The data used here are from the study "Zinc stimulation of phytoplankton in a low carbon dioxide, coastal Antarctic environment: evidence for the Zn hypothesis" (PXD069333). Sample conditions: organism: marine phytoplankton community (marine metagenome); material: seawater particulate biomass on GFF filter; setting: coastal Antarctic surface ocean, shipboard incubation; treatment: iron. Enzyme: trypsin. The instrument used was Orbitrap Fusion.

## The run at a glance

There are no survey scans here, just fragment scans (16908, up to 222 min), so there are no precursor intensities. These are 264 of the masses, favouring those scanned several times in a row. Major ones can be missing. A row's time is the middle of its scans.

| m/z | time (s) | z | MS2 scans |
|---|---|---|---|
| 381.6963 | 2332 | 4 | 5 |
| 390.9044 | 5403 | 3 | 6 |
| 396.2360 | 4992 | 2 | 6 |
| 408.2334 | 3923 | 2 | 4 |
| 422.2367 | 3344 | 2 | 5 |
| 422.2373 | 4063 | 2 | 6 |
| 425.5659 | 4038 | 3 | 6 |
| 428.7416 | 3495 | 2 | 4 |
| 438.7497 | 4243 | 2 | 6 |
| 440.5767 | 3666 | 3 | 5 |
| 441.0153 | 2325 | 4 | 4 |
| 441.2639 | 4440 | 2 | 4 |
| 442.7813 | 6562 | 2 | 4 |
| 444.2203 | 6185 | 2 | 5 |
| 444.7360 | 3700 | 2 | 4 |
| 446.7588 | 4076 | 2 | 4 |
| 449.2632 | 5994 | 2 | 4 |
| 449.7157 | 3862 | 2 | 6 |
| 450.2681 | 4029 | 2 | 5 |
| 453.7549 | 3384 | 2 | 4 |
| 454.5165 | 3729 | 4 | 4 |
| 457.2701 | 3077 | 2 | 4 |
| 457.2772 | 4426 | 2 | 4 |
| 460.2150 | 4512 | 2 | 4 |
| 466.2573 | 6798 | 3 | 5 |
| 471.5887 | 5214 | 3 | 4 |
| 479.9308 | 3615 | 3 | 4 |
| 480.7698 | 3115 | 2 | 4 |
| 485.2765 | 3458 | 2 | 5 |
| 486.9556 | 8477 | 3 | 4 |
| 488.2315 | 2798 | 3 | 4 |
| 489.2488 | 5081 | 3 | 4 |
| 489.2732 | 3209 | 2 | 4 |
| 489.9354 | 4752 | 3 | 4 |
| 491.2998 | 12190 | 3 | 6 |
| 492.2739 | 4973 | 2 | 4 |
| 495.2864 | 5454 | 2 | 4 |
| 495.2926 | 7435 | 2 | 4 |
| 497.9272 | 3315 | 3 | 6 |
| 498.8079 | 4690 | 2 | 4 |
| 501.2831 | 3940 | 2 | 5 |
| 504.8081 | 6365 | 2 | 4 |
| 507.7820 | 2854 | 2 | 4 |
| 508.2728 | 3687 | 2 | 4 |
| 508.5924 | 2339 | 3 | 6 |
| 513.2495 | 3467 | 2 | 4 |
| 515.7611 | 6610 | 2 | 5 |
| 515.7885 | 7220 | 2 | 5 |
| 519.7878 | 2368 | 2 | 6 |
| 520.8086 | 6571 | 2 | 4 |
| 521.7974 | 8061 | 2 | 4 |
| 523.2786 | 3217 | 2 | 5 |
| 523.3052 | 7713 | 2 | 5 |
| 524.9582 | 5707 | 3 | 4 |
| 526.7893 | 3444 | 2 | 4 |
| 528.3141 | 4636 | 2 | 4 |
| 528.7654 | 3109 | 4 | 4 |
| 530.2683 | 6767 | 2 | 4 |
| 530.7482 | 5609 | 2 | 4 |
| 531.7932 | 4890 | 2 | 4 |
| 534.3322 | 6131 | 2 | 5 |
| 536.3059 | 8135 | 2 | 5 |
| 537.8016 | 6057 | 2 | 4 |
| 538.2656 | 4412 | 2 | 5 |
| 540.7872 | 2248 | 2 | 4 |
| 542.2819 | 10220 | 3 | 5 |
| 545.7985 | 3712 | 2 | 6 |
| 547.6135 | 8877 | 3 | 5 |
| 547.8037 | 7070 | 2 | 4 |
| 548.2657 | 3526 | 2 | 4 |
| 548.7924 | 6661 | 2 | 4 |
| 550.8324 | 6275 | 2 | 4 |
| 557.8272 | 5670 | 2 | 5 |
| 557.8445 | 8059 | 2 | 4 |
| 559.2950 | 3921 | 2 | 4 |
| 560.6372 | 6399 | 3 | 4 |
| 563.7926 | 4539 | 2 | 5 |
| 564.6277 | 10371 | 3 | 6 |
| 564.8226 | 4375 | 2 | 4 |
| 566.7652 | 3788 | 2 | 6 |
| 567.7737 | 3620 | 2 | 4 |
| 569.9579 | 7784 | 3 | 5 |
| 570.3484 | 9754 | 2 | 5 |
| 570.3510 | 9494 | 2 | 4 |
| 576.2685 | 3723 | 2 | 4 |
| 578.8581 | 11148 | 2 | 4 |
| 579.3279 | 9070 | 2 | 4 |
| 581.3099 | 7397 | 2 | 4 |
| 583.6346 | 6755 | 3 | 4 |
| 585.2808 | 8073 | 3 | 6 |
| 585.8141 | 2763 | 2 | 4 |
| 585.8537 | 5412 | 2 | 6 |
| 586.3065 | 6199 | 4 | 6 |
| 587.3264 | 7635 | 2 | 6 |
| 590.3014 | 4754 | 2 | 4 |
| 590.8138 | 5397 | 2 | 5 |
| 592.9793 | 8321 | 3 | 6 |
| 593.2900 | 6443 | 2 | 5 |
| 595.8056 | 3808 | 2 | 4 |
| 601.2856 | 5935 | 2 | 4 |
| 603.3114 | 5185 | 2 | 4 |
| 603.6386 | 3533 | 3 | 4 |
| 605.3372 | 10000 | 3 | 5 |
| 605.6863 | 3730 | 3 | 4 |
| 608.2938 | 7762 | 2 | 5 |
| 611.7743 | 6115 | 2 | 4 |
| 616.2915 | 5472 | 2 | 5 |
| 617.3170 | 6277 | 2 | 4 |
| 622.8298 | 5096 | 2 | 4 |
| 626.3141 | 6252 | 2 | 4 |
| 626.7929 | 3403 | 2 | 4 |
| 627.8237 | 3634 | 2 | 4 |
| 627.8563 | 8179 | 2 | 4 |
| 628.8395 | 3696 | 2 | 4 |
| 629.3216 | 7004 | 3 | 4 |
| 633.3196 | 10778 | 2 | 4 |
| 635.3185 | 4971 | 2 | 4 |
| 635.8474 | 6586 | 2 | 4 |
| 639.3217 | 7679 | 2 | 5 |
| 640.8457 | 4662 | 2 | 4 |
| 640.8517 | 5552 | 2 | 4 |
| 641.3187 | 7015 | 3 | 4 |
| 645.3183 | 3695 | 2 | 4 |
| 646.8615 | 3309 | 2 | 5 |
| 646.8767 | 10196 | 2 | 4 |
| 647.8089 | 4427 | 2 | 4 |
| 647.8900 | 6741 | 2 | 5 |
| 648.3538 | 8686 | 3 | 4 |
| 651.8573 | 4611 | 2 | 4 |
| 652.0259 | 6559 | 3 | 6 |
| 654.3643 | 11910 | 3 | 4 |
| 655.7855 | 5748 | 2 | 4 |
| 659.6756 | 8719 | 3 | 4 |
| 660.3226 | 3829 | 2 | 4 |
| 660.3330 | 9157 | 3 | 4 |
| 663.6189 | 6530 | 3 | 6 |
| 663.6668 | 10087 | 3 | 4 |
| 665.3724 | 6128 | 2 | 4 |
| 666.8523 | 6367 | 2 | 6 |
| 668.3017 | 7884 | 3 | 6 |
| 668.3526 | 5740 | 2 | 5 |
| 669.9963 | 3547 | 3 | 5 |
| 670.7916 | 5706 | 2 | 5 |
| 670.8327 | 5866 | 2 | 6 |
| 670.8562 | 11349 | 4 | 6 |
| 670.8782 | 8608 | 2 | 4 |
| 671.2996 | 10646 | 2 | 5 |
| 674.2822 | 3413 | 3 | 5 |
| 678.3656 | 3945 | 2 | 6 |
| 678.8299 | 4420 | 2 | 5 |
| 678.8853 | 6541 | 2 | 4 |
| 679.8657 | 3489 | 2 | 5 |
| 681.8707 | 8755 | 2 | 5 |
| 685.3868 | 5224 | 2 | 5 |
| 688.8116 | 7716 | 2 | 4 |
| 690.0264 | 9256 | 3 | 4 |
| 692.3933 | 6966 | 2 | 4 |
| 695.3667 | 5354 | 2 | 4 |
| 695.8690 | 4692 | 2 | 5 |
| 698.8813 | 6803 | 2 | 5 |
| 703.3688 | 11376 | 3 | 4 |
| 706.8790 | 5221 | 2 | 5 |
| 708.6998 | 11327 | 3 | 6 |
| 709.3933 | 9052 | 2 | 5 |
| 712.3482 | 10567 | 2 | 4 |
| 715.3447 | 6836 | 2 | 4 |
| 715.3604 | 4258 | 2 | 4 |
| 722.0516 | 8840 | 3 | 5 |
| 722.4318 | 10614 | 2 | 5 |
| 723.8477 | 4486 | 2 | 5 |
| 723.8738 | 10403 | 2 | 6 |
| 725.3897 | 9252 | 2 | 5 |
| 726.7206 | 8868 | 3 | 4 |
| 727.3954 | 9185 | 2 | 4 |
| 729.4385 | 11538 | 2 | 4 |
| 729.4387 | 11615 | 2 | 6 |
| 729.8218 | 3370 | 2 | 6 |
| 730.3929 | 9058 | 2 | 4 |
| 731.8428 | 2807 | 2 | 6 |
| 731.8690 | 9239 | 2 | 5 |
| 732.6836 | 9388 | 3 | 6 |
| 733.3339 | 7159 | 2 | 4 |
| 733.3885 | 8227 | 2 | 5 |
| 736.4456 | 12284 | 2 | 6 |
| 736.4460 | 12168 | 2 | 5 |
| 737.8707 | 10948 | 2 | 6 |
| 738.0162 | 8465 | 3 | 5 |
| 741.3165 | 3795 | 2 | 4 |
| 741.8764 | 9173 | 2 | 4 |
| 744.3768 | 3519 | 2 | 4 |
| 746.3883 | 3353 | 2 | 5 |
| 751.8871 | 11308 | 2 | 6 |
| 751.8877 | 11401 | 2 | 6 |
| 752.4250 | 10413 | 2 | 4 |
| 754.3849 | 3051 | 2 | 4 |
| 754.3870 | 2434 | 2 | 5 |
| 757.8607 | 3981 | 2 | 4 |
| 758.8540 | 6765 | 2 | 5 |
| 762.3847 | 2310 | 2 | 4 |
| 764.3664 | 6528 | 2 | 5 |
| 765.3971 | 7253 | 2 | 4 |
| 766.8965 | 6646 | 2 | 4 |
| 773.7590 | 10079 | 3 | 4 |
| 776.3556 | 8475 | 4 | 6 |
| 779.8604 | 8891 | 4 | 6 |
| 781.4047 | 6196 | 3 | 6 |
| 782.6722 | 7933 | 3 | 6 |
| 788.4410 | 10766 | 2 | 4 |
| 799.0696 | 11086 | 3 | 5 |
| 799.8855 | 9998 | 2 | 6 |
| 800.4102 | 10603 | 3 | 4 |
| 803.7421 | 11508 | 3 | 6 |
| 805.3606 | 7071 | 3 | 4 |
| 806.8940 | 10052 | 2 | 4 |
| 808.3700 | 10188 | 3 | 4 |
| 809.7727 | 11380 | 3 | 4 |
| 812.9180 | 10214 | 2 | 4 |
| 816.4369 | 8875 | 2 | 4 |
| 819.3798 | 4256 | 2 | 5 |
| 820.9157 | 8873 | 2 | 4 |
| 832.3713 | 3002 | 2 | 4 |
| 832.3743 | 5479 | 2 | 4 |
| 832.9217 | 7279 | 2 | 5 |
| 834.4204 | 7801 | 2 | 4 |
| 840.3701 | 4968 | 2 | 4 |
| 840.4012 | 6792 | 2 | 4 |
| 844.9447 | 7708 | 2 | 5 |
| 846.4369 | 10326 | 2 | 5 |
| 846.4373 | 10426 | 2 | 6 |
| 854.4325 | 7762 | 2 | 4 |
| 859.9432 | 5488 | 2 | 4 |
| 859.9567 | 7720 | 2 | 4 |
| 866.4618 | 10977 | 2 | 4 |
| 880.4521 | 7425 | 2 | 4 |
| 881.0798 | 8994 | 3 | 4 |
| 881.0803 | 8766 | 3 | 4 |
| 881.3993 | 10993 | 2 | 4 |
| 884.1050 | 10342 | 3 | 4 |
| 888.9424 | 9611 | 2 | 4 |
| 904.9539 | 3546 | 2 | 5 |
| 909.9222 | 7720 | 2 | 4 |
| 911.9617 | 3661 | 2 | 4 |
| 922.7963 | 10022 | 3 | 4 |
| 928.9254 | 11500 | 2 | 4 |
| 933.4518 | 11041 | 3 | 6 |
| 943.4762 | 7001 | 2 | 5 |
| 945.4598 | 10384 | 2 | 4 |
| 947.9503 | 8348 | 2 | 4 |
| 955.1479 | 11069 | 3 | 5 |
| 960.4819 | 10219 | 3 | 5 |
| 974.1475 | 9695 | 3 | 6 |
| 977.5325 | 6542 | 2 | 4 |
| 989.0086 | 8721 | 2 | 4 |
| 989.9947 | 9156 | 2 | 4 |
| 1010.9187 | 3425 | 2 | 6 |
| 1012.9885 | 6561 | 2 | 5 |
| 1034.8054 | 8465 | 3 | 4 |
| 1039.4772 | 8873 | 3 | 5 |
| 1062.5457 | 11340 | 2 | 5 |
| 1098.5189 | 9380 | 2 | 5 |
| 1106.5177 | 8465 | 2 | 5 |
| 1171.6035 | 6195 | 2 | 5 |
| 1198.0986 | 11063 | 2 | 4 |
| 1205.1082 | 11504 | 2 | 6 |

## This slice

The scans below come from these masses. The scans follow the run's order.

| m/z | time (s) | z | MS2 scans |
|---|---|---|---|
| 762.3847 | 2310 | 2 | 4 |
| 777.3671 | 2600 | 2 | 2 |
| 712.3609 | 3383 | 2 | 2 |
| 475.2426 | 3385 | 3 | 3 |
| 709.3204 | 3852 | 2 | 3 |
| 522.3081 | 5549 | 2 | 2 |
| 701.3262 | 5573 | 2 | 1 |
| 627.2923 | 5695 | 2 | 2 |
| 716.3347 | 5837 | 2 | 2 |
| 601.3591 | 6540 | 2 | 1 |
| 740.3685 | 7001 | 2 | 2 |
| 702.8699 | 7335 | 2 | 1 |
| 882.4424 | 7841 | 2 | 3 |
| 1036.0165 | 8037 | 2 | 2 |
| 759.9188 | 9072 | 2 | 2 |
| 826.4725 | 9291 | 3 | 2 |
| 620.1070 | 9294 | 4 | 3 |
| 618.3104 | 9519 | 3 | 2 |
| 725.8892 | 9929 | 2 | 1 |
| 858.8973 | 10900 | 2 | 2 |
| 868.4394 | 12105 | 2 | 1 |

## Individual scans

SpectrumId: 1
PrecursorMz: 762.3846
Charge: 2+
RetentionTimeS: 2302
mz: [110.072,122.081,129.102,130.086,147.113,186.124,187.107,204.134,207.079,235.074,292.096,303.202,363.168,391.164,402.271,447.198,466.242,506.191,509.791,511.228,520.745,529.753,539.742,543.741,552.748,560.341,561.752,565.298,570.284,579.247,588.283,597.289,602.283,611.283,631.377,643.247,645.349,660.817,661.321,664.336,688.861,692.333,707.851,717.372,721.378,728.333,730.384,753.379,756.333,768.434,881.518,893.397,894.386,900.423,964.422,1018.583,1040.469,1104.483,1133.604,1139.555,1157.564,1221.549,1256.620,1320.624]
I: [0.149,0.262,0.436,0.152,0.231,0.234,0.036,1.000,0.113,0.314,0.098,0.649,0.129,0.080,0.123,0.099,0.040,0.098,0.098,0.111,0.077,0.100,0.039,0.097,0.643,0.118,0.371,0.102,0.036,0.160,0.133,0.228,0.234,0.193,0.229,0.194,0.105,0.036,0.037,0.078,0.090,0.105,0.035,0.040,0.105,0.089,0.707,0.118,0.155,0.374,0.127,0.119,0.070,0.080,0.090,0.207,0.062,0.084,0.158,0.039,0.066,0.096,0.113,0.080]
First choice: M[Oxidation]SGVDHIHAGTVVGK
Conf.: 99%
Ions assigned:
ion	m/z
y1	147.113
y2	204.134
y3	303.202
y4	402.271
y6	560.341
y7	631.377
y8	768.434
y9	881.518
y10	1018.583
y10^2	509.791
y11	1133.604
y13^2	645.349
y14^2	688.861
b2	235.074
b3	292.096
b4	391.164
b5	506.191
b6	643.247
b7	756.333
b8	893.397
b8^2	447.198
b9	964.422
b10^2	511.228
b11^2	561.752
b12^2	611.283
b13	1320.624
b13^2	660.817
y1-H2O	129.102
y1-NH3	130.086
y2-H2O	186.124
y2-NH3	187.107
b6-CH4SO	579.247
b7-CH4SO	692.333
b11-H2O	1104.483
b11-H2O^2	552.748
b12-CH4SO	1157.564
b12-H2O^2	602.283
a2	207.079
a4	363.168
p-CH4SO^2	730.384
p-H2O^2	753.379
immonium H	110.072
b13^2 iso1	661.321

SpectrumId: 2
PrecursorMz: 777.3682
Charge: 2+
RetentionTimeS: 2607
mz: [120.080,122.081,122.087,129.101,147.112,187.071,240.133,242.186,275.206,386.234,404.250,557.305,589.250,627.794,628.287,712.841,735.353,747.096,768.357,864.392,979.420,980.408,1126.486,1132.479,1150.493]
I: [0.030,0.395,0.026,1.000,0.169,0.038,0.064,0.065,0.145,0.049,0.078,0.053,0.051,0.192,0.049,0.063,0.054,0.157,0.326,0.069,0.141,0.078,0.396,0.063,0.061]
First choice: EGLKFDESEDEKK
Conf.: 99%
Ions assigned:
ion	m/z
y1	147.112
y2	275.206
y3	404.250
y6	735.353
y7	864.392
y8	979.420
y9	1126.486
y10^2	627.794
y12^2	712.841
b2	187.071
b10	1150.493
y1-H2O	129.101
y3-H2O	386.234
b5-H2O	557.305
b10-H2O	1132.479
p-H2O^2	768.357
int. LK	242.186
immonium F	120.080

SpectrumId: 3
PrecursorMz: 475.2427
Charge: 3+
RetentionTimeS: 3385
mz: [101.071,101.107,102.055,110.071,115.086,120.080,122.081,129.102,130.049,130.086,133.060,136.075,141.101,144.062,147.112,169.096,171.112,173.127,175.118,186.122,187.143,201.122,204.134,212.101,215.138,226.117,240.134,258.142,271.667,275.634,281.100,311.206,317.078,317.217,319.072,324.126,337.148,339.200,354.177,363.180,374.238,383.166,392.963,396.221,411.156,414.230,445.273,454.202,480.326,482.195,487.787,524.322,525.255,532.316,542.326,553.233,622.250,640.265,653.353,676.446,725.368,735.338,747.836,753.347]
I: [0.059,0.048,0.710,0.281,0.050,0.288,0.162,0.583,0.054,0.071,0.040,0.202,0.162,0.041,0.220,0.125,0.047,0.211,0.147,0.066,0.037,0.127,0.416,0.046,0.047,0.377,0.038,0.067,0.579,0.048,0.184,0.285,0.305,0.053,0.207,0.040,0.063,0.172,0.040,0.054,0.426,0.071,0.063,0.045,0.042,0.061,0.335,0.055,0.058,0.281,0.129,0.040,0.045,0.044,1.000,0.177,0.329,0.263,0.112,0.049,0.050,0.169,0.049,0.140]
First choice: GTDHAASLEPAGLGK
Conf.: 99%
Ions assigned:
ion	m/z
y1	147.112
y2	204.134
y3	317.217
y4	374.238
y5	445.273
y6	542.326
y6^2	271.667
b4	411.156
b5	482.195
b6	553.233
b7	640.265
b8	753.347
y1-H2O	129.102
y1-NH3	130.086
y2-H2O	186.122
y7-H2O	653.353
b7-H2O	622.250
b8-H2O	735.338
a4	383.166
a5	454.202
int. PA-CO	141.101
int. PA	169.096
int. GL	171.112
int. SL-CO	173.127
int. SL	201.122
int. PAG	226.117
int. DHA	324.126
int. PAGL	339.200
int. PAGLG	396.221
immonium K	101.107
immonium E	102.055
immonium H	110.071

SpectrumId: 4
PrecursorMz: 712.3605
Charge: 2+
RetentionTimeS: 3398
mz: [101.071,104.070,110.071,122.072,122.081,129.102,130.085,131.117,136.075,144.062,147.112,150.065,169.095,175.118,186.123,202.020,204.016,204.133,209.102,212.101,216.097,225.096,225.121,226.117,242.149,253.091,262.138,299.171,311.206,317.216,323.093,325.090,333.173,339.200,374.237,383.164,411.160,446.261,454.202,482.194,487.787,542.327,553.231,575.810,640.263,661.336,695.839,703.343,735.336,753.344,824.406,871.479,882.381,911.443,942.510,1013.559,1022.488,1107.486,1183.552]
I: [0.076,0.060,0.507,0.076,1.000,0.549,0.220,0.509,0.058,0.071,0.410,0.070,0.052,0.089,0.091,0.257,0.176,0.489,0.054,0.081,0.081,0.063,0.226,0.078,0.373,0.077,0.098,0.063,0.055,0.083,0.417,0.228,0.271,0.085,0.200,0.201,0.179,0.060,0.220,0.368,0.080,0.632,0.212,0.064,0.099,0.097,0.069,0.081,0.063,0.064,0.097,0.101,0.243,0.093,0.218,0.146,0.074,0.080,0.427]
The same neutral mass as scan 3, at another charge and at about the same time. The peaks in common include scan 3's b6, b7, b8, y1, y2, y3, y4 and y6.
First choice: GTDHAASLEPAGLGK
Conf.: 99%
Ions assigned:
ion	m/z
y1	147.112
y2	204.133
y3	317.216
y4	374.237
y6	542.327
y9	871.479
y10	942.510
y11	1013.559
y12^2	575.810
b4	411.160
b5	482.194
b6	553.231
b7	640.263
b8	753.344
b9	882.381
b12	1107.486
y1-H2O	129.102
y1-NH3	130.085
y2-H2O	186.123
b8-H2O	735.336
a4	383.164
a5	454.202
p-H2O^2	703.343
int. PAG	226.117
int. AGL	242.149
int. AGLG	299.171
int. PAGL	339.200
immonium H	110.071

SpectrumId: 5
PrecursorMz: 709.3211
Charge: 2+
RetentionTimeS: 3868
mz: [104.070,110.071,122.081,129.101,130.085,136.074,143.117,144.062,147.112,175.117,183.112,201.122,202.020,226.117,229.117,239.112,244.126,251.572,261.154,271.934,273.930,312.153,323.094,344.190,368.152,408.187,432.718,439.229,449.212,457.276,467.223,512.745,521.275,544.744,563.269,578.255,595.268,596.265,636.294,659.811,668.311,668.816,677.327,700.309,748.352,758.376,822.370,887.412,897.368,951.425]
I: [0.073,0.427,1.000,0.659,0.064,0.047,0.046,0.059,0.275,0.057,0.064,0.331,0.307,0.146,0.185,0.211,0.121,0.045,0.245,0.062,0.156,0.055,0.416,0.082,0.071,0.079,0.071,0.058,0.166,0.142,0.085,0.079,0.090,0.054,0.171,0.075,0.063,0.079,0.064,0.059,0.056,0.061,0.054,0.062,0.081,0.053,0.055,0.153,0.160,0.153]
First choice: EVTHEWDLM[Oxidation]NK
Conf.: 99%
Ions assigned:
ion	m/z
y1	147.112
y2	261.154
y3	408.187
y4	521.275
y5	636.294
y6	822.370
y7	951.425
y8^2	544.744
y9^2	595.268
b2	229.117
b4	467.223
b5	596.265
b7	897.368
y1-H2O	129.101
y1-NH3	130.085
y2-NH3	244.126
y3-CH4SO	344.190
y4-CH4SO	457.276
y6-CH4SO	758.376
y8-CH4SO^2	512.745
y9-CH4SO^2	563.269
b3-H2O	312.153
b4-H2O	449.212
b5-H2O	578.255
a2	201.122
a4	439.229
p-H2O^2	700.309
int. THE	368.152
immonium H	110.071

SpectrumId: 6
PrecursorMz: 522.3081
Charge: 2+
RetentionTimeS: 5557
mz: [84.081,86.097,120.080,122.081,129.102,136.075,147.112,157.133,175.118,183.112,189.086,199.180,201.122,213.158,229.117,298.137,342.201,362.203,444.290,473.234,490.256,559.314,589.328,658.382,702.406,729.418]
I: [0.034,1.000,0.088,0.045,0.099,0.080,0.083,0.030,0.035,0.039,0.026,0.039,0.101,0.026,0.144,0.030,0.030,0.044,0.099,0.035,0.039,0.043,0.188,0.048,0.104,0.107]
First choice: EVLIVAGTNK
Conf.: 90%
Ions assigned:
ion	m/z
y1	147.112
y3	362.203
y5	490.256
y6	589.328
y7	702.406
b2	229.117
b3	342.201
y1-H2O	129.102
y5-NH3	473.234
a2	201.122
int. VL	213.158
immonium K-NH3	84.081
immonium L/I	86.097

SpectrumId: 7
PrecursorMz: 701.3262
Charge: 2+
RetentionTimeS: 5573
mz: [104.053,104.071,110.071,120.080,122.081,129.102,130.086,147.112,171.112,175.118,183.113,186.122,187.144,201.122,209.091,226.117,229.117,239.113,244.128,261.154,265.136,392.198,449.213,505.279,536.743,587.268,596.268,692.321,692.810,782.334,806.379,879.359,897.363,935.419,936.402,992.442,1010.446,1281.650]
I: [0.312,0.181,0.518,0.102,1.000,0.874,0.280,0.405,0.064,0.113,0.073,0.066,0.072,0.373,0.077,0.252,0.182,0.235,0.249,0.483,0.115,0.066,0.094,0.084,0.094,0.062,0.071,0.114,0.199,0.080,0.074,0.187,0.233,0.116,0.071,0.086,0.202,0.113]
Compared with scan 5, the neutral mass is about 15.99 Da lighter. The peaks in common include that scan's b2, b5, b7, y1 and y2. Shifted by that mass, divided by the ion's charge: scan 5's y3 to 392.198, y4 to 505.279, y6 to 806.379, y7 to 935.419, y8^2 to 536.743.
First choice: EVTHEWDLMNK
Conf.: 99%
Ions assigned:
ion	m/z
y1	147.112
y2	261.154
y3	392.198
y4	505.279
y6	806.379
y7	935.419
y8^2	536.743
y9^2	587.268
b2	229.117
b5	596.268
b6	782.334
b7	897.363
b8	1010.446
y1-H2O	129.102
y1-NH3	130.086
y2-NH3	244.128
b4-H2O	449.213
b7-H2O	879.359
b8-H2O	992.442
a2	201.122
p-H2O^2	692.321
p-NH3^2	692.810
int. TH	239.113
immonium M	104.053
immonium H	110.071

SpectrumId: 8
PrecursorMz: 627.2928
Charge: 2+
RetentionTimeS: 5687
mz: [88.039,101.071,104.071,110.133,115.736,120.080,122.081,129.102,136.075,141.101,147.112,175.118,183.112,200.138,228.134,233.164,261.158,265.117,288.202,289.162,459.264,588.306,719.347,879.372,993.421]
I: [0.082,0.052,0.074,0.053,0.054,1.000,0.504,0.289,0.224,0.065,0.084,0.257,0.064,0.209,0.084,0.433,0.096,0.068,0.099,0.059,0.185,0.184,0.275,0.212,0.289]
First choice: FLNC[Carbamidomethyl]MEGINR
Conf.: 99%
Ions assigned:
ion	m/z
y1	175.118
y2	289.162
y4	459.264
y5	588.306
y6	719.347
y7	879.372
y8	993.421
b2	261.158
a2	233.164
int. LN-CO	200.138
int. LN	228.134
immonium F	120.080

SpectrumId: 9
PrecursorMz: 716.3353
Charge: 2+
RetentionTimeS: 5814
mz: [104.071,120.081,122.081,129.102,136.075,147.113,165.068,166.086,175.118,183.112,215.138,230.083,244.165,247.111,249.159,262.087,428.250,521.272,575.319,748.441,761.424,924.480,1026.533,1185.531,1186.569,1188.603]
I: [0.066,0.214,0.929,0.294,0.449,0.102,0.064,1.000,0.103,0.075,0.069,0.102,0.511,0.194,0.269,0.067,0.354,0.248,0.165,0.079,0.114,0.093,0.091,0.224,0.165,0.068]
First choice: VM[Oxidation]C[Carbamidomethyl]TYSVFPSPK
Conf.: 99%
Ions assigned:
ion	m/z
y1	147.113
y2	244.165
y4	428.250
y5	575.319
y7	761.424
y8	924.480
b2	247.111
y1-H2O	129.102
b2-CH4SO	183.112
immonium F	120.081
immonium Y	136.075

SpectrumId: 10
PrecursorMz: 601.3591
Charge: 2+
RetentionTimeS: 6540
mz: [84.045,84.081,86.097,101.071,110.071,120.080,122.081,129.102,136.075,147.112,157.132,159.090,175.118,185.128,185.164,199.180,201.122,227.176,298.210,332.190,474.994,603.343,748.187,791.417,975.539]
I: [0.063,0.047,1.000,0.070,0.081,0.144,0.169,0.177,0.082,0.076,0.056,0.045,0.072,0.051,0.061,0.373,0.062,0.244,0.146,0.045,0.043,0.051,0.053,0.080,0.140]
First choice: ILALSTSLANAK
Conf.: 99%
Ions assigned:
ion	m/z
y1	147.112
y3	332.190
y6	603.343
y8	791.417
y10	975.539
b2	227.176
b3	298.210
y1-H2O	129.102
y2-NH3	201.122
a2	199.180
int. LA-CO	157.132
int. LA	185.128
immonium K-NH3	84.081
immonium L/I	86.097

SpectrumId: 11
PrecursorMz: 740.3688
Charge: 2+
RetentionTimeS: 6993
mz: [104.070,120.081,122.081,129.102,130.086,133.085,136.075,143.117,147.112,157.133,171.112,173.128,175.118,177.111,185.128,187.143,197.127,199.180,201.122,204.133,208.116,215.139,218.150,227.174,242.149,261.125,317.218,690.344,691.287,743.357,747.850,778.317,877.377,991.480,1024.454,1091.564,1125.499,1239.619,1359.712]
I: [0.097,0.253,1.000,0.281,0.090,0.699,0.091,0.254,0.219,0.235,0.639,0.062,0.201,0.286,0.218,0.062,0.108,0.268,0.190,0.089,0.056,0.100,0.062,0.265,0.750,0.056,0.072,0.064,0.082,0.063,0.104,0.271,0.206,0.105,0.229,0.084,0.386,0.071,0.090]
First choice: GLAITFVSNDEDAK
Conf.: 85%
Lower-ranked matches: GLAITFVSDENDAK, probability 15%
More than one sequence is compatible with the scan.
Ions assigned, taking the likeliest candidate:
ion	m/z
y1	147.112
y2	218.150
y6	691.287
y7	778.317
y9	1024.454
y10	1125.499
b2	171.112
b3	242.149
y1-H2O	129.102
y1-NH3	130.086
y2-NH3	201.122
a2	143.117
int. LA-CO	157.133
int. LA	185.128
int. IT-CO	187.143
int. IT-H2O	197.127
int. IT	215.139
immonium F	120.081

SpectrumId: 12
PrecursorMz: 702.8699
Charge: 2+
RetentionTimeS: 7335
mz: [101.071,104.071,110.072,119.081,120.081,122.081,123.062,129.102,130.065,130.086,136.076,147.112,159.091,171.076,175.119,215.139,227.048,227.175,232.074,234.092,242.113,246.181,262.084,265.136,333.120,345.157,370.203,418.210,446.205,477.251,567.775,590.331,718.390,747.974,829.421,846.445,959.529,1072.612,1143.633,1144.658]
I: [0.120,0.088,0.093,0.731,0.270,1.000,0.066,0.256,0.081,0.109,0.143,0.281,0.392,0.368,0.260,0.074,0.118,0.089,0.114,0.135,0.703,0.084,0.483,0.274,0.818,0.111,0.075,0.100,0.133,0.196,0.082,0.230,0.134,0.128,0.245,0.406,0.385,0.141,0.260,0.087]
First choice: TC[Carbamidomethyl]ALVQQIC[Propionamide]AVK
Conf.: 35%
Lower-ranked matches: another sequence or form, probability 65%
Ions assigned:
ion	m/z
y1	147.112
y2	246.181
y8	959.529
y9	1072.612
b2	262.084
b3	333.120
b4	446.205
y1-H2O	129.102
y1-NH3	130.086
a2	234.092
a4	418.210
int. C[Carbamidomethyl]AL	345.157
immonium Q	101.071

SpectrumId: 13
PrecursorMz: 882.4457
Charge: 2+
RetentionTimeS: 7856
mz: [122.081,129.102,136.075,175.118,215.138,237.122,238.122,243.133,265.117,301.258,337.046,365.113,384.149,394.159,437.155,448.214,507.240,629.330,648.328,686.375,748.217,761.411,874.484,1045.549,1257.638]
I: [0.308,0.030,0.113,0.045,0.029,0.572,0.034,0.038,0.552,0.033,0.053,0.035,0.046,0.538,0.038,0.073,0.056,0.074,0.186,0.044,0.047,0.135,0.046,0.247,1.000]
First choice: TYELPDGNIITVGSER
Conf.: 99%
Ions assigned:
ion	m/z
y1	175.118
y4	448.214
y6	648.328
y7	761.411
y10	1045.549
y12	1257.638
y12^2	629.330
b2	265.117
b3	394.159
b4	507.240
a2	237.122
int. IT	215.138
int. EL	243.133
int. PDGN	384.149
immonium Y	136.075

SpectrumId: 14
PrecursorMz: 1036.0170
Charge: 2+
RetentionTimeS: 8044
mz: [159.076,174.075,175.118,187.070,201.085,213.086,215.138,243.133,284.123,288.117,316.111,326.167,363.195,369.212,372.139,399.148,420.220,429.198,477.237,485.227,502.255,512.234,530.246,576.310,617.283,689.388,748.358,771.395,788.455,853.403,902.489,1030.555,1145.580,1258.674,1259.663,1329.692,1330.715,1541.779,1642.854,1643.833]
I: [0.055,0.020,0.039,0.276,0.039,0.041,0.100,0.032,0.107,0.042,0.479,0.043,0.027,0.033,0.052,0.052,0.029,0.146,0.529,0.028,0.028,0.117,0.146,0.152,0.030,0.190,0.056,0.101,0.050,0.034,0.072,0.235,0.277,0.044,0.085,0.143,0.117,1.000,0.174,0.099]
First choice: DAELTPDAIDQNVLVGGSTR
Conf.: 99%
Ions assigned:
ion	m/z
y1	175.118
y3	363.195
y4	420.220
y5	477.237
y6	576.310
y7	689.388
y8	788.455
y9	902.489
y10	1030.555
y11	1145.580
y12	1258.674
y13	1329.692
y15	1541.779
y15^2	771.395
b2	187.070
b3	316.111
b4	429.198
b5	530.246
b5-H2O	512.234
a2	159.076
a3	288.117
int. AE	201.085
int. PD	213.086
int. LT	215.138
int. EL	243.133
int. PDA	284.123

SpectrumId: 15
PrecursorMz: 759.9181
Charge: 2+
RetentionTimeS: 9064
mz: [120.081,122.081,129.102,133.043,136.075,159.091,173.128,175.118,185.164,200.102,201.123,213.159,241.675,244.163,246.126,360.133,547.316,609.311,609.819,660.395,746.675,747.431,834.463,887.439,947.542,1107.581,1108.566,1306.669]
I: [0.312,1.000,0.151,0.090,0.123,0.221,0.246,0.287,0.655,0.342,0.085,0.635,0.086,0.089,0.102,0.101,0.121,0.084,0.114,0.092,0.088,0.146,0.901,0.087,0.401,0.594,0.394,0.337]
First choice: LVAQC[Carbamidomethyl]ISSLTASLR
Conf.: 99%
Ions assigned:
ion	m/z
y1	175.118
y5	547.316
y6	660.395
y7	747.431
y8	834.463
y9	947.542
y10	1107.581
y12	1306.669
b2	213.159
y11-H2O^2	609.311
a2	185.164
int. IS-CO	173.128
int. AQ	200.102
int. IS	201.123
int. AQC[Carbamidomethyl]	360.133
immonium C(cam)	133.043

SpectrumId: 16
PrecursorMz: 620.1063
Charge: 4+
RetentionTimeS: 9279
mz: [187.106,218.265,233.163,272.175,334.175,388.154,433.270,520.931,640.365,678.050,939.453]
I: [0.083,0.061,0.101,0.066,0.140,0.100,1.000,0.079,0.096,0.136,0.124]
First choice: SVFIIGATNRPDIIDPAVLRPGR
Conf.: 60%
Lower-ranked matches: another sequence or form, probability 40%
Ions assigned:
ion	m/z
y8^2	433.270
b2	187.106
b3	334.175

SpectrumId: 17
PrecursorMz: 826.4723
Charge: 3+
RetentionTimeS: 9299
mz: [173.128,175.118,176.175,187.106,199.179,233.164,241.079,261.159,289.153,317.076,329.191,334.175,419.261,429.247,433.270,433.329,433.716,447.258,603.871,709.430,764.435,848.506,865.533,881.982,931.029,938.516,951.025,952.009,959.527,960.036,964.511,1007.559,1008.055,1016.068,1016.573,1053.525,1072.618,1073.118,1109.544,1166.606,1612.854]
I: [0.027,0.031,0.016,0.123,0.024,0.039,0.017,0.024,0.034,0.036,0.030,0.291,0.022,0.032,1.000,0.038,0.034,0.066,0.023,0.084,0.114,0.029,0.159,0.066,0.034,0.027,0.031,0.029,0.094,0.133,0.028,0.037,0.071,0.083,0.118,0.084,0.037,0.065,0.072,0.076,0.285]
First choice: SVFIIGATNRPDIIDPAVLRPGR
Conf.: 90%
Ions assigned:
ion	m/z
y1	175.118
y3	329.191
y8	865.533
y8^2	433.270
y11^2	603.871
y17^2	931.029
y18^2	959.527
y19^2	1016.068
y20^2	1072.618
y21^3	764.435
b2	187.106
b3	334.175
b4	447.258
b15	1612.854
y8-NH3	848.506
y18-NH3^2	951.025
y19-NH3^2	1007.559
b4-H2O	429.247
b17-H2O^2	881.982
a4	419.261
int. FI-CO	233.164
int. FI	261.159
y18^2 iso1	960.036
y19-NH3^2 iso1	1008.055
y19^2 iso1	1016.573
y20^2 iso1	1073.118

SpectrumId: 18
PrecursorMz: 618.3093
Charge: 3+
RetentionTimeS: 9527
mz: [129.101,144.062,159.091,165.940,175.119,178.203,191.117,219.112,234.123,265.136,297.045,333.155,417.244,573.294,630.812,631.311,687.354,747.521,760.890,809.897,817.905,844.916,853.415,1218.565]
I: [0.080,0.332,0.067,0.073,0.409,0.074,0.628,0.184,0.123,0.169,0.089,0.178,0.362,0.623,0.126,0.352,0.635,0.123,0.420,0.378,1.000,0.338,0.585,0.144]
First choice: AFNM[Oxidation]LFH[Oxidation]RAIEQTDK
Conf.: 30%
Lower-ranked matches: another sequence or form, probability 70%
Ions assigned:
ion	m/z
y10^2	630.812
y11^2	687.354
y12^2	760.890
y13^2	817.905
b2	219.112
b3	333.155
y1-H2O	129.101
a2	191.117

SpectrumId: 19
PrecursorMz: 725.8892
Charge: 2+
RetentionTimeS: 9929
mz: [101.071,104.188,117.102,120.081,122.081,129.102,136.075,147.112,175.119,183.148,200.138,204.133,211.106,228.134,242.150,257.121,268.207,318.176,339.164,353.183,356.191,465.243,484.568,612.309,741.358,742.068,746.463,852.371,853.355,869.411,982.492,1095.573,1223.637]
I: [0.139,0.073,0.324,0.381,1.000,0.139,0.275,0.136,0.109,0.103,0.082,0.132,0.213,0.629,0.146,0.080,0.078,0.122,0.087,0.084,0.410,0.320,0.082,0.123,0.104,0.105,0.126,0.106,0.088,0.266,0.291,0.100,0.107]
First choice: VQQLLQEFFNGK
Conf.: 99%
Ions assigned:
ion	m/z
y1	147.112
y2	204.133
y3	318.176
y4	465.243
y5	612.309
y6	741.358
y7	869.411
y8	982.492
y9	1095.573
y10	1223.637
b2	228.134
b3	356.191
y1-H2O	129.102
b2-NH3	211.106
b3-NH3	339.164
a2	200.138
int. QL	242.150
int. QQ	257.121
immonium Q	101.071
immonium F	120.081

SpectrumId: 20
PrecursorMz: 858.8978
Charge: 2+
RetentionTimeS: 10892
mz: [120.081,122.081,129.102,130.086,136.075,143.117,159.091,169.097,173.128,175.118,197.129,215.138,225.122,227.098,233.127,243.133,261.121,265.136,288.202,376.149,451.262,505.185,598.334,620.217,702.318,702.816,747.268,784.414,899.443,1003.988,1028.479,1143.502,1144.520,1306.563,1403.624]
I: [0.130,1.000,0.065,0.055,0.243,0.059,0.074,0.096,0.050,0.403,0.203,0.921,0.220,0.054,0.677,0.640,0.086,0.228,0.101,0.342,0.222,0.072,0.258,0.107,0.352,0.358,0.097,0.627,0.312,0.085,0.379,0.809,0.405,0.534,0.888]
First choice: ELAPYDP[Oxidation]DWYYIR
Conf.: 40%
Lower-ranked matches: ELAPYDPDW[Oxidation]YYIR, probability 35%; another sequence or form, probability 25%
The doubt is over which residue is modified.
Ions assigned, taking the likeliest candidate:
ion	m/z
y1	175.118
y2	288.202
y3	451.262
y7	1028.479
y8	1143.502
y9	1306.563
y10	1403.624
y10^2	702.318
b2	243.133
b2-H2O	225.122
a2	215.138
int. AP	169.097
int. PY-CO	233.127
int. PY	261.121
int. PYD	376.149
immonium Y	136.075
immonium W	159.091
y10^2 iso1	702.816

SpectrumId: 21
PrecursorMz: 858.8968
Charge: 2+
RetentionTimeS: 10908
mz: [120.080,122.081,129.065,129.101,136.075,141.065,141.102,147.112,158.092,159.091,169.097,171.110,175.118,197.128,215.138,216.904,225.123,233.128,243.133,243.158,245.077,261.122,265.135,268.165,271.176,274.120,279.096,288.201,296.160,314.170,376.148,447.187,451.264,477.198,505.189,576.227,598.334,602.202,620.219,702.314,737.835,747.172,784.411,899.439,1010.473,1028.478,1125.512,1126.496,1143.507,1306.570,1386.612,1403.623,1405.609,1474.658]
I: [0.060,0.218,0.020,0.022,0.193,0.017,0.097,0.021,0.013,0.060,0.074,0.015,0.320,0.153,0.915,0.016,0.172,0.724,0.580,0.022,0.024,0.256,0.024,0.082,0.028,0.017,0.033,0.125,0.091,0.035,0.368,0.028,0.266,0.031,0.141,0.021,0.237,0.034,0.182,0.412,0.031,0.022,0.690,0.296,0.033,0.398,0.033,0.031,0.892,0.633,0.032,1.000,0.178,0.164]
First choice: ELAPYDP[Oxidation]DWYYIR
Conf.: 35%
Lower-ranked matches: ELAPYDPDW[Oxidation]YYIR, probability 35%; another sequence or form, probability 30%
The doubt is over which residue is modified.
Ions assigned, taking the likeliest candidate:
ion	m/z
y1	175.118
y2	288.201
y3	451.264
y7	1028.478
y8	1143.507
y9	1306.570
y10	1403.623
y10^2	702.314
y11	1474.658
y11^2	737.835
b2	243.133
b3	314.170
y1-NH3	158.092
y2-NH3	271.176
y7-H2O	1010.473
b2-H2O	225.123
b3-H2O	296.160
a2	215.138
int. AP-CO	141.102
int. AP	169.097
int. PY-CO	233.128
int. PY	261.122
int. YD	279.096
int. PYD	376.148
int. APYD	447.187
immonium Y	136.075
immonium W	159.091

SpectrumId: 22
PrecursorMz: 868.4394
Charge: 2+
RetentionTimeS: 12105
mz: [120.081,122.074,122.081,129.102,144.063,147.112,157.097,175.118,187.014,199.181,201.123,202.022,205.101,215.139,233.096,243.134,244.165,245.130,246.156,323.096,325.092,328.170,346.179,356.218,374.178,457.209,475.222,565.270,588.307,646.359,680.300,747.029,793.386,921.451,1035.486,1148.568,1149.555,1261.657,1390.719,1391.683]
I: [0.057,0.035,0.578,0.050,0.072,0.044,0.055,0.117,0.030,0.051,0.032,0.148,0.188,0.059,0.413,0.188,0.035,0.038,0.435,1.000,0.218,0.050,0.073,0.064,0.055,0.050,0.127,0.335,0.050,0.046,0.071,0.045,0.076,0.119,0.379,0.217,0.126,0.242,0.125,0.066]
First choice: TMLELLNQLDGFDAR
Conf.: 99%
Ions assigned:
ion	m/z
y1	175.118
y2	246.156
y5	565.270
y6	680.300
y7	793.386
y8	921.451
y9	1035.486
y10	1148.568
y11	1261.657
b2	233.096
b3	346.179
b4	475.222
b5	588.307
b3-H2O	328.170
b4-H2O	457.209
a2	205.101
int. LE-CO	215.139
int. LE	243.134
int. ML	245.130
int. LEL	356.218
int. MLE	374.178
immonium F	120.081

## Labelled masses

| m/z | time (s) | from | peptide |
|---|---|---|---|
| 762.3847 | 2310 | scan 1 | M[Oxidation]SGVDHIHAGTVVGK |
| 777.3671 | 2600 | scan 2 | EGLKFDESEDEKK |
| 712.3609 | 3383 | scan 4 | GTDHAASLEPAGLGK |
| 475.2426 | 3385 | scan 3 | GTDHAASLEPAGLGK |
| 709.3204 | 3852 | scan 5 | EVTHEWDLM[Oxidation]NK |
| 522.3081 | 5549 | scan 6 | EVLIVAGTNK |
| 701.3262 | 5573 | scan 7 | EVTHEWDLMNK |
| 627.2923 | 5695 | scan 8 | FLNC[Carbamidomethyl]MEGINR |
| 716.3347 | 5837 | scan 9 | VM[Oxidation]C[Carbamidomethyl]TYSVFPSPK |
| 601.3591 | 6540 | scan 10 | ILALSTSLANAK |
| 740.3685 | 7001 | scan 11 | GLAITFVSNDEDAK |
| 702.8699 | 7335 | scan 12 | TC[Carbamidomethyl]ALVQQIC[Propionamide]AVK (only a guess) |
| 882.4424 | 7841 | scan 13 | TYELPDGNIITVGSER |
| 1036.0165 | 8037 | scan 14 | DAELTPDAIDQNVLVGGSTR |
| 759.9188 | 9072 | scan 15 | LVAQC[Carbamidomethyl]ISSLTASLR |
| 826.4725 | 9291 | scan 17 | SVFIIGATNRPDIIDPAVLRPGR |
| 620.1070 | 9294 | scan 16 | SVFIIGATNRPDIIDPAVLRPGR (uncertain) |
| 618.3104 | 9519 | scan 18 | AFNM[Oxidation]LFH[Oxidation]RAIEQTDK (only a guess) |
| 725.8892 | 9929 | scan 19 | VQQLLQEFFNGK |
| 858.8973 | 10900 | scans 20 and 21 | ELAPYDP[Oxidation]DWYYIR (only a guess) |
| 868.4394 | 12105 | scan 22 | TMLELLNQLDGFDAR |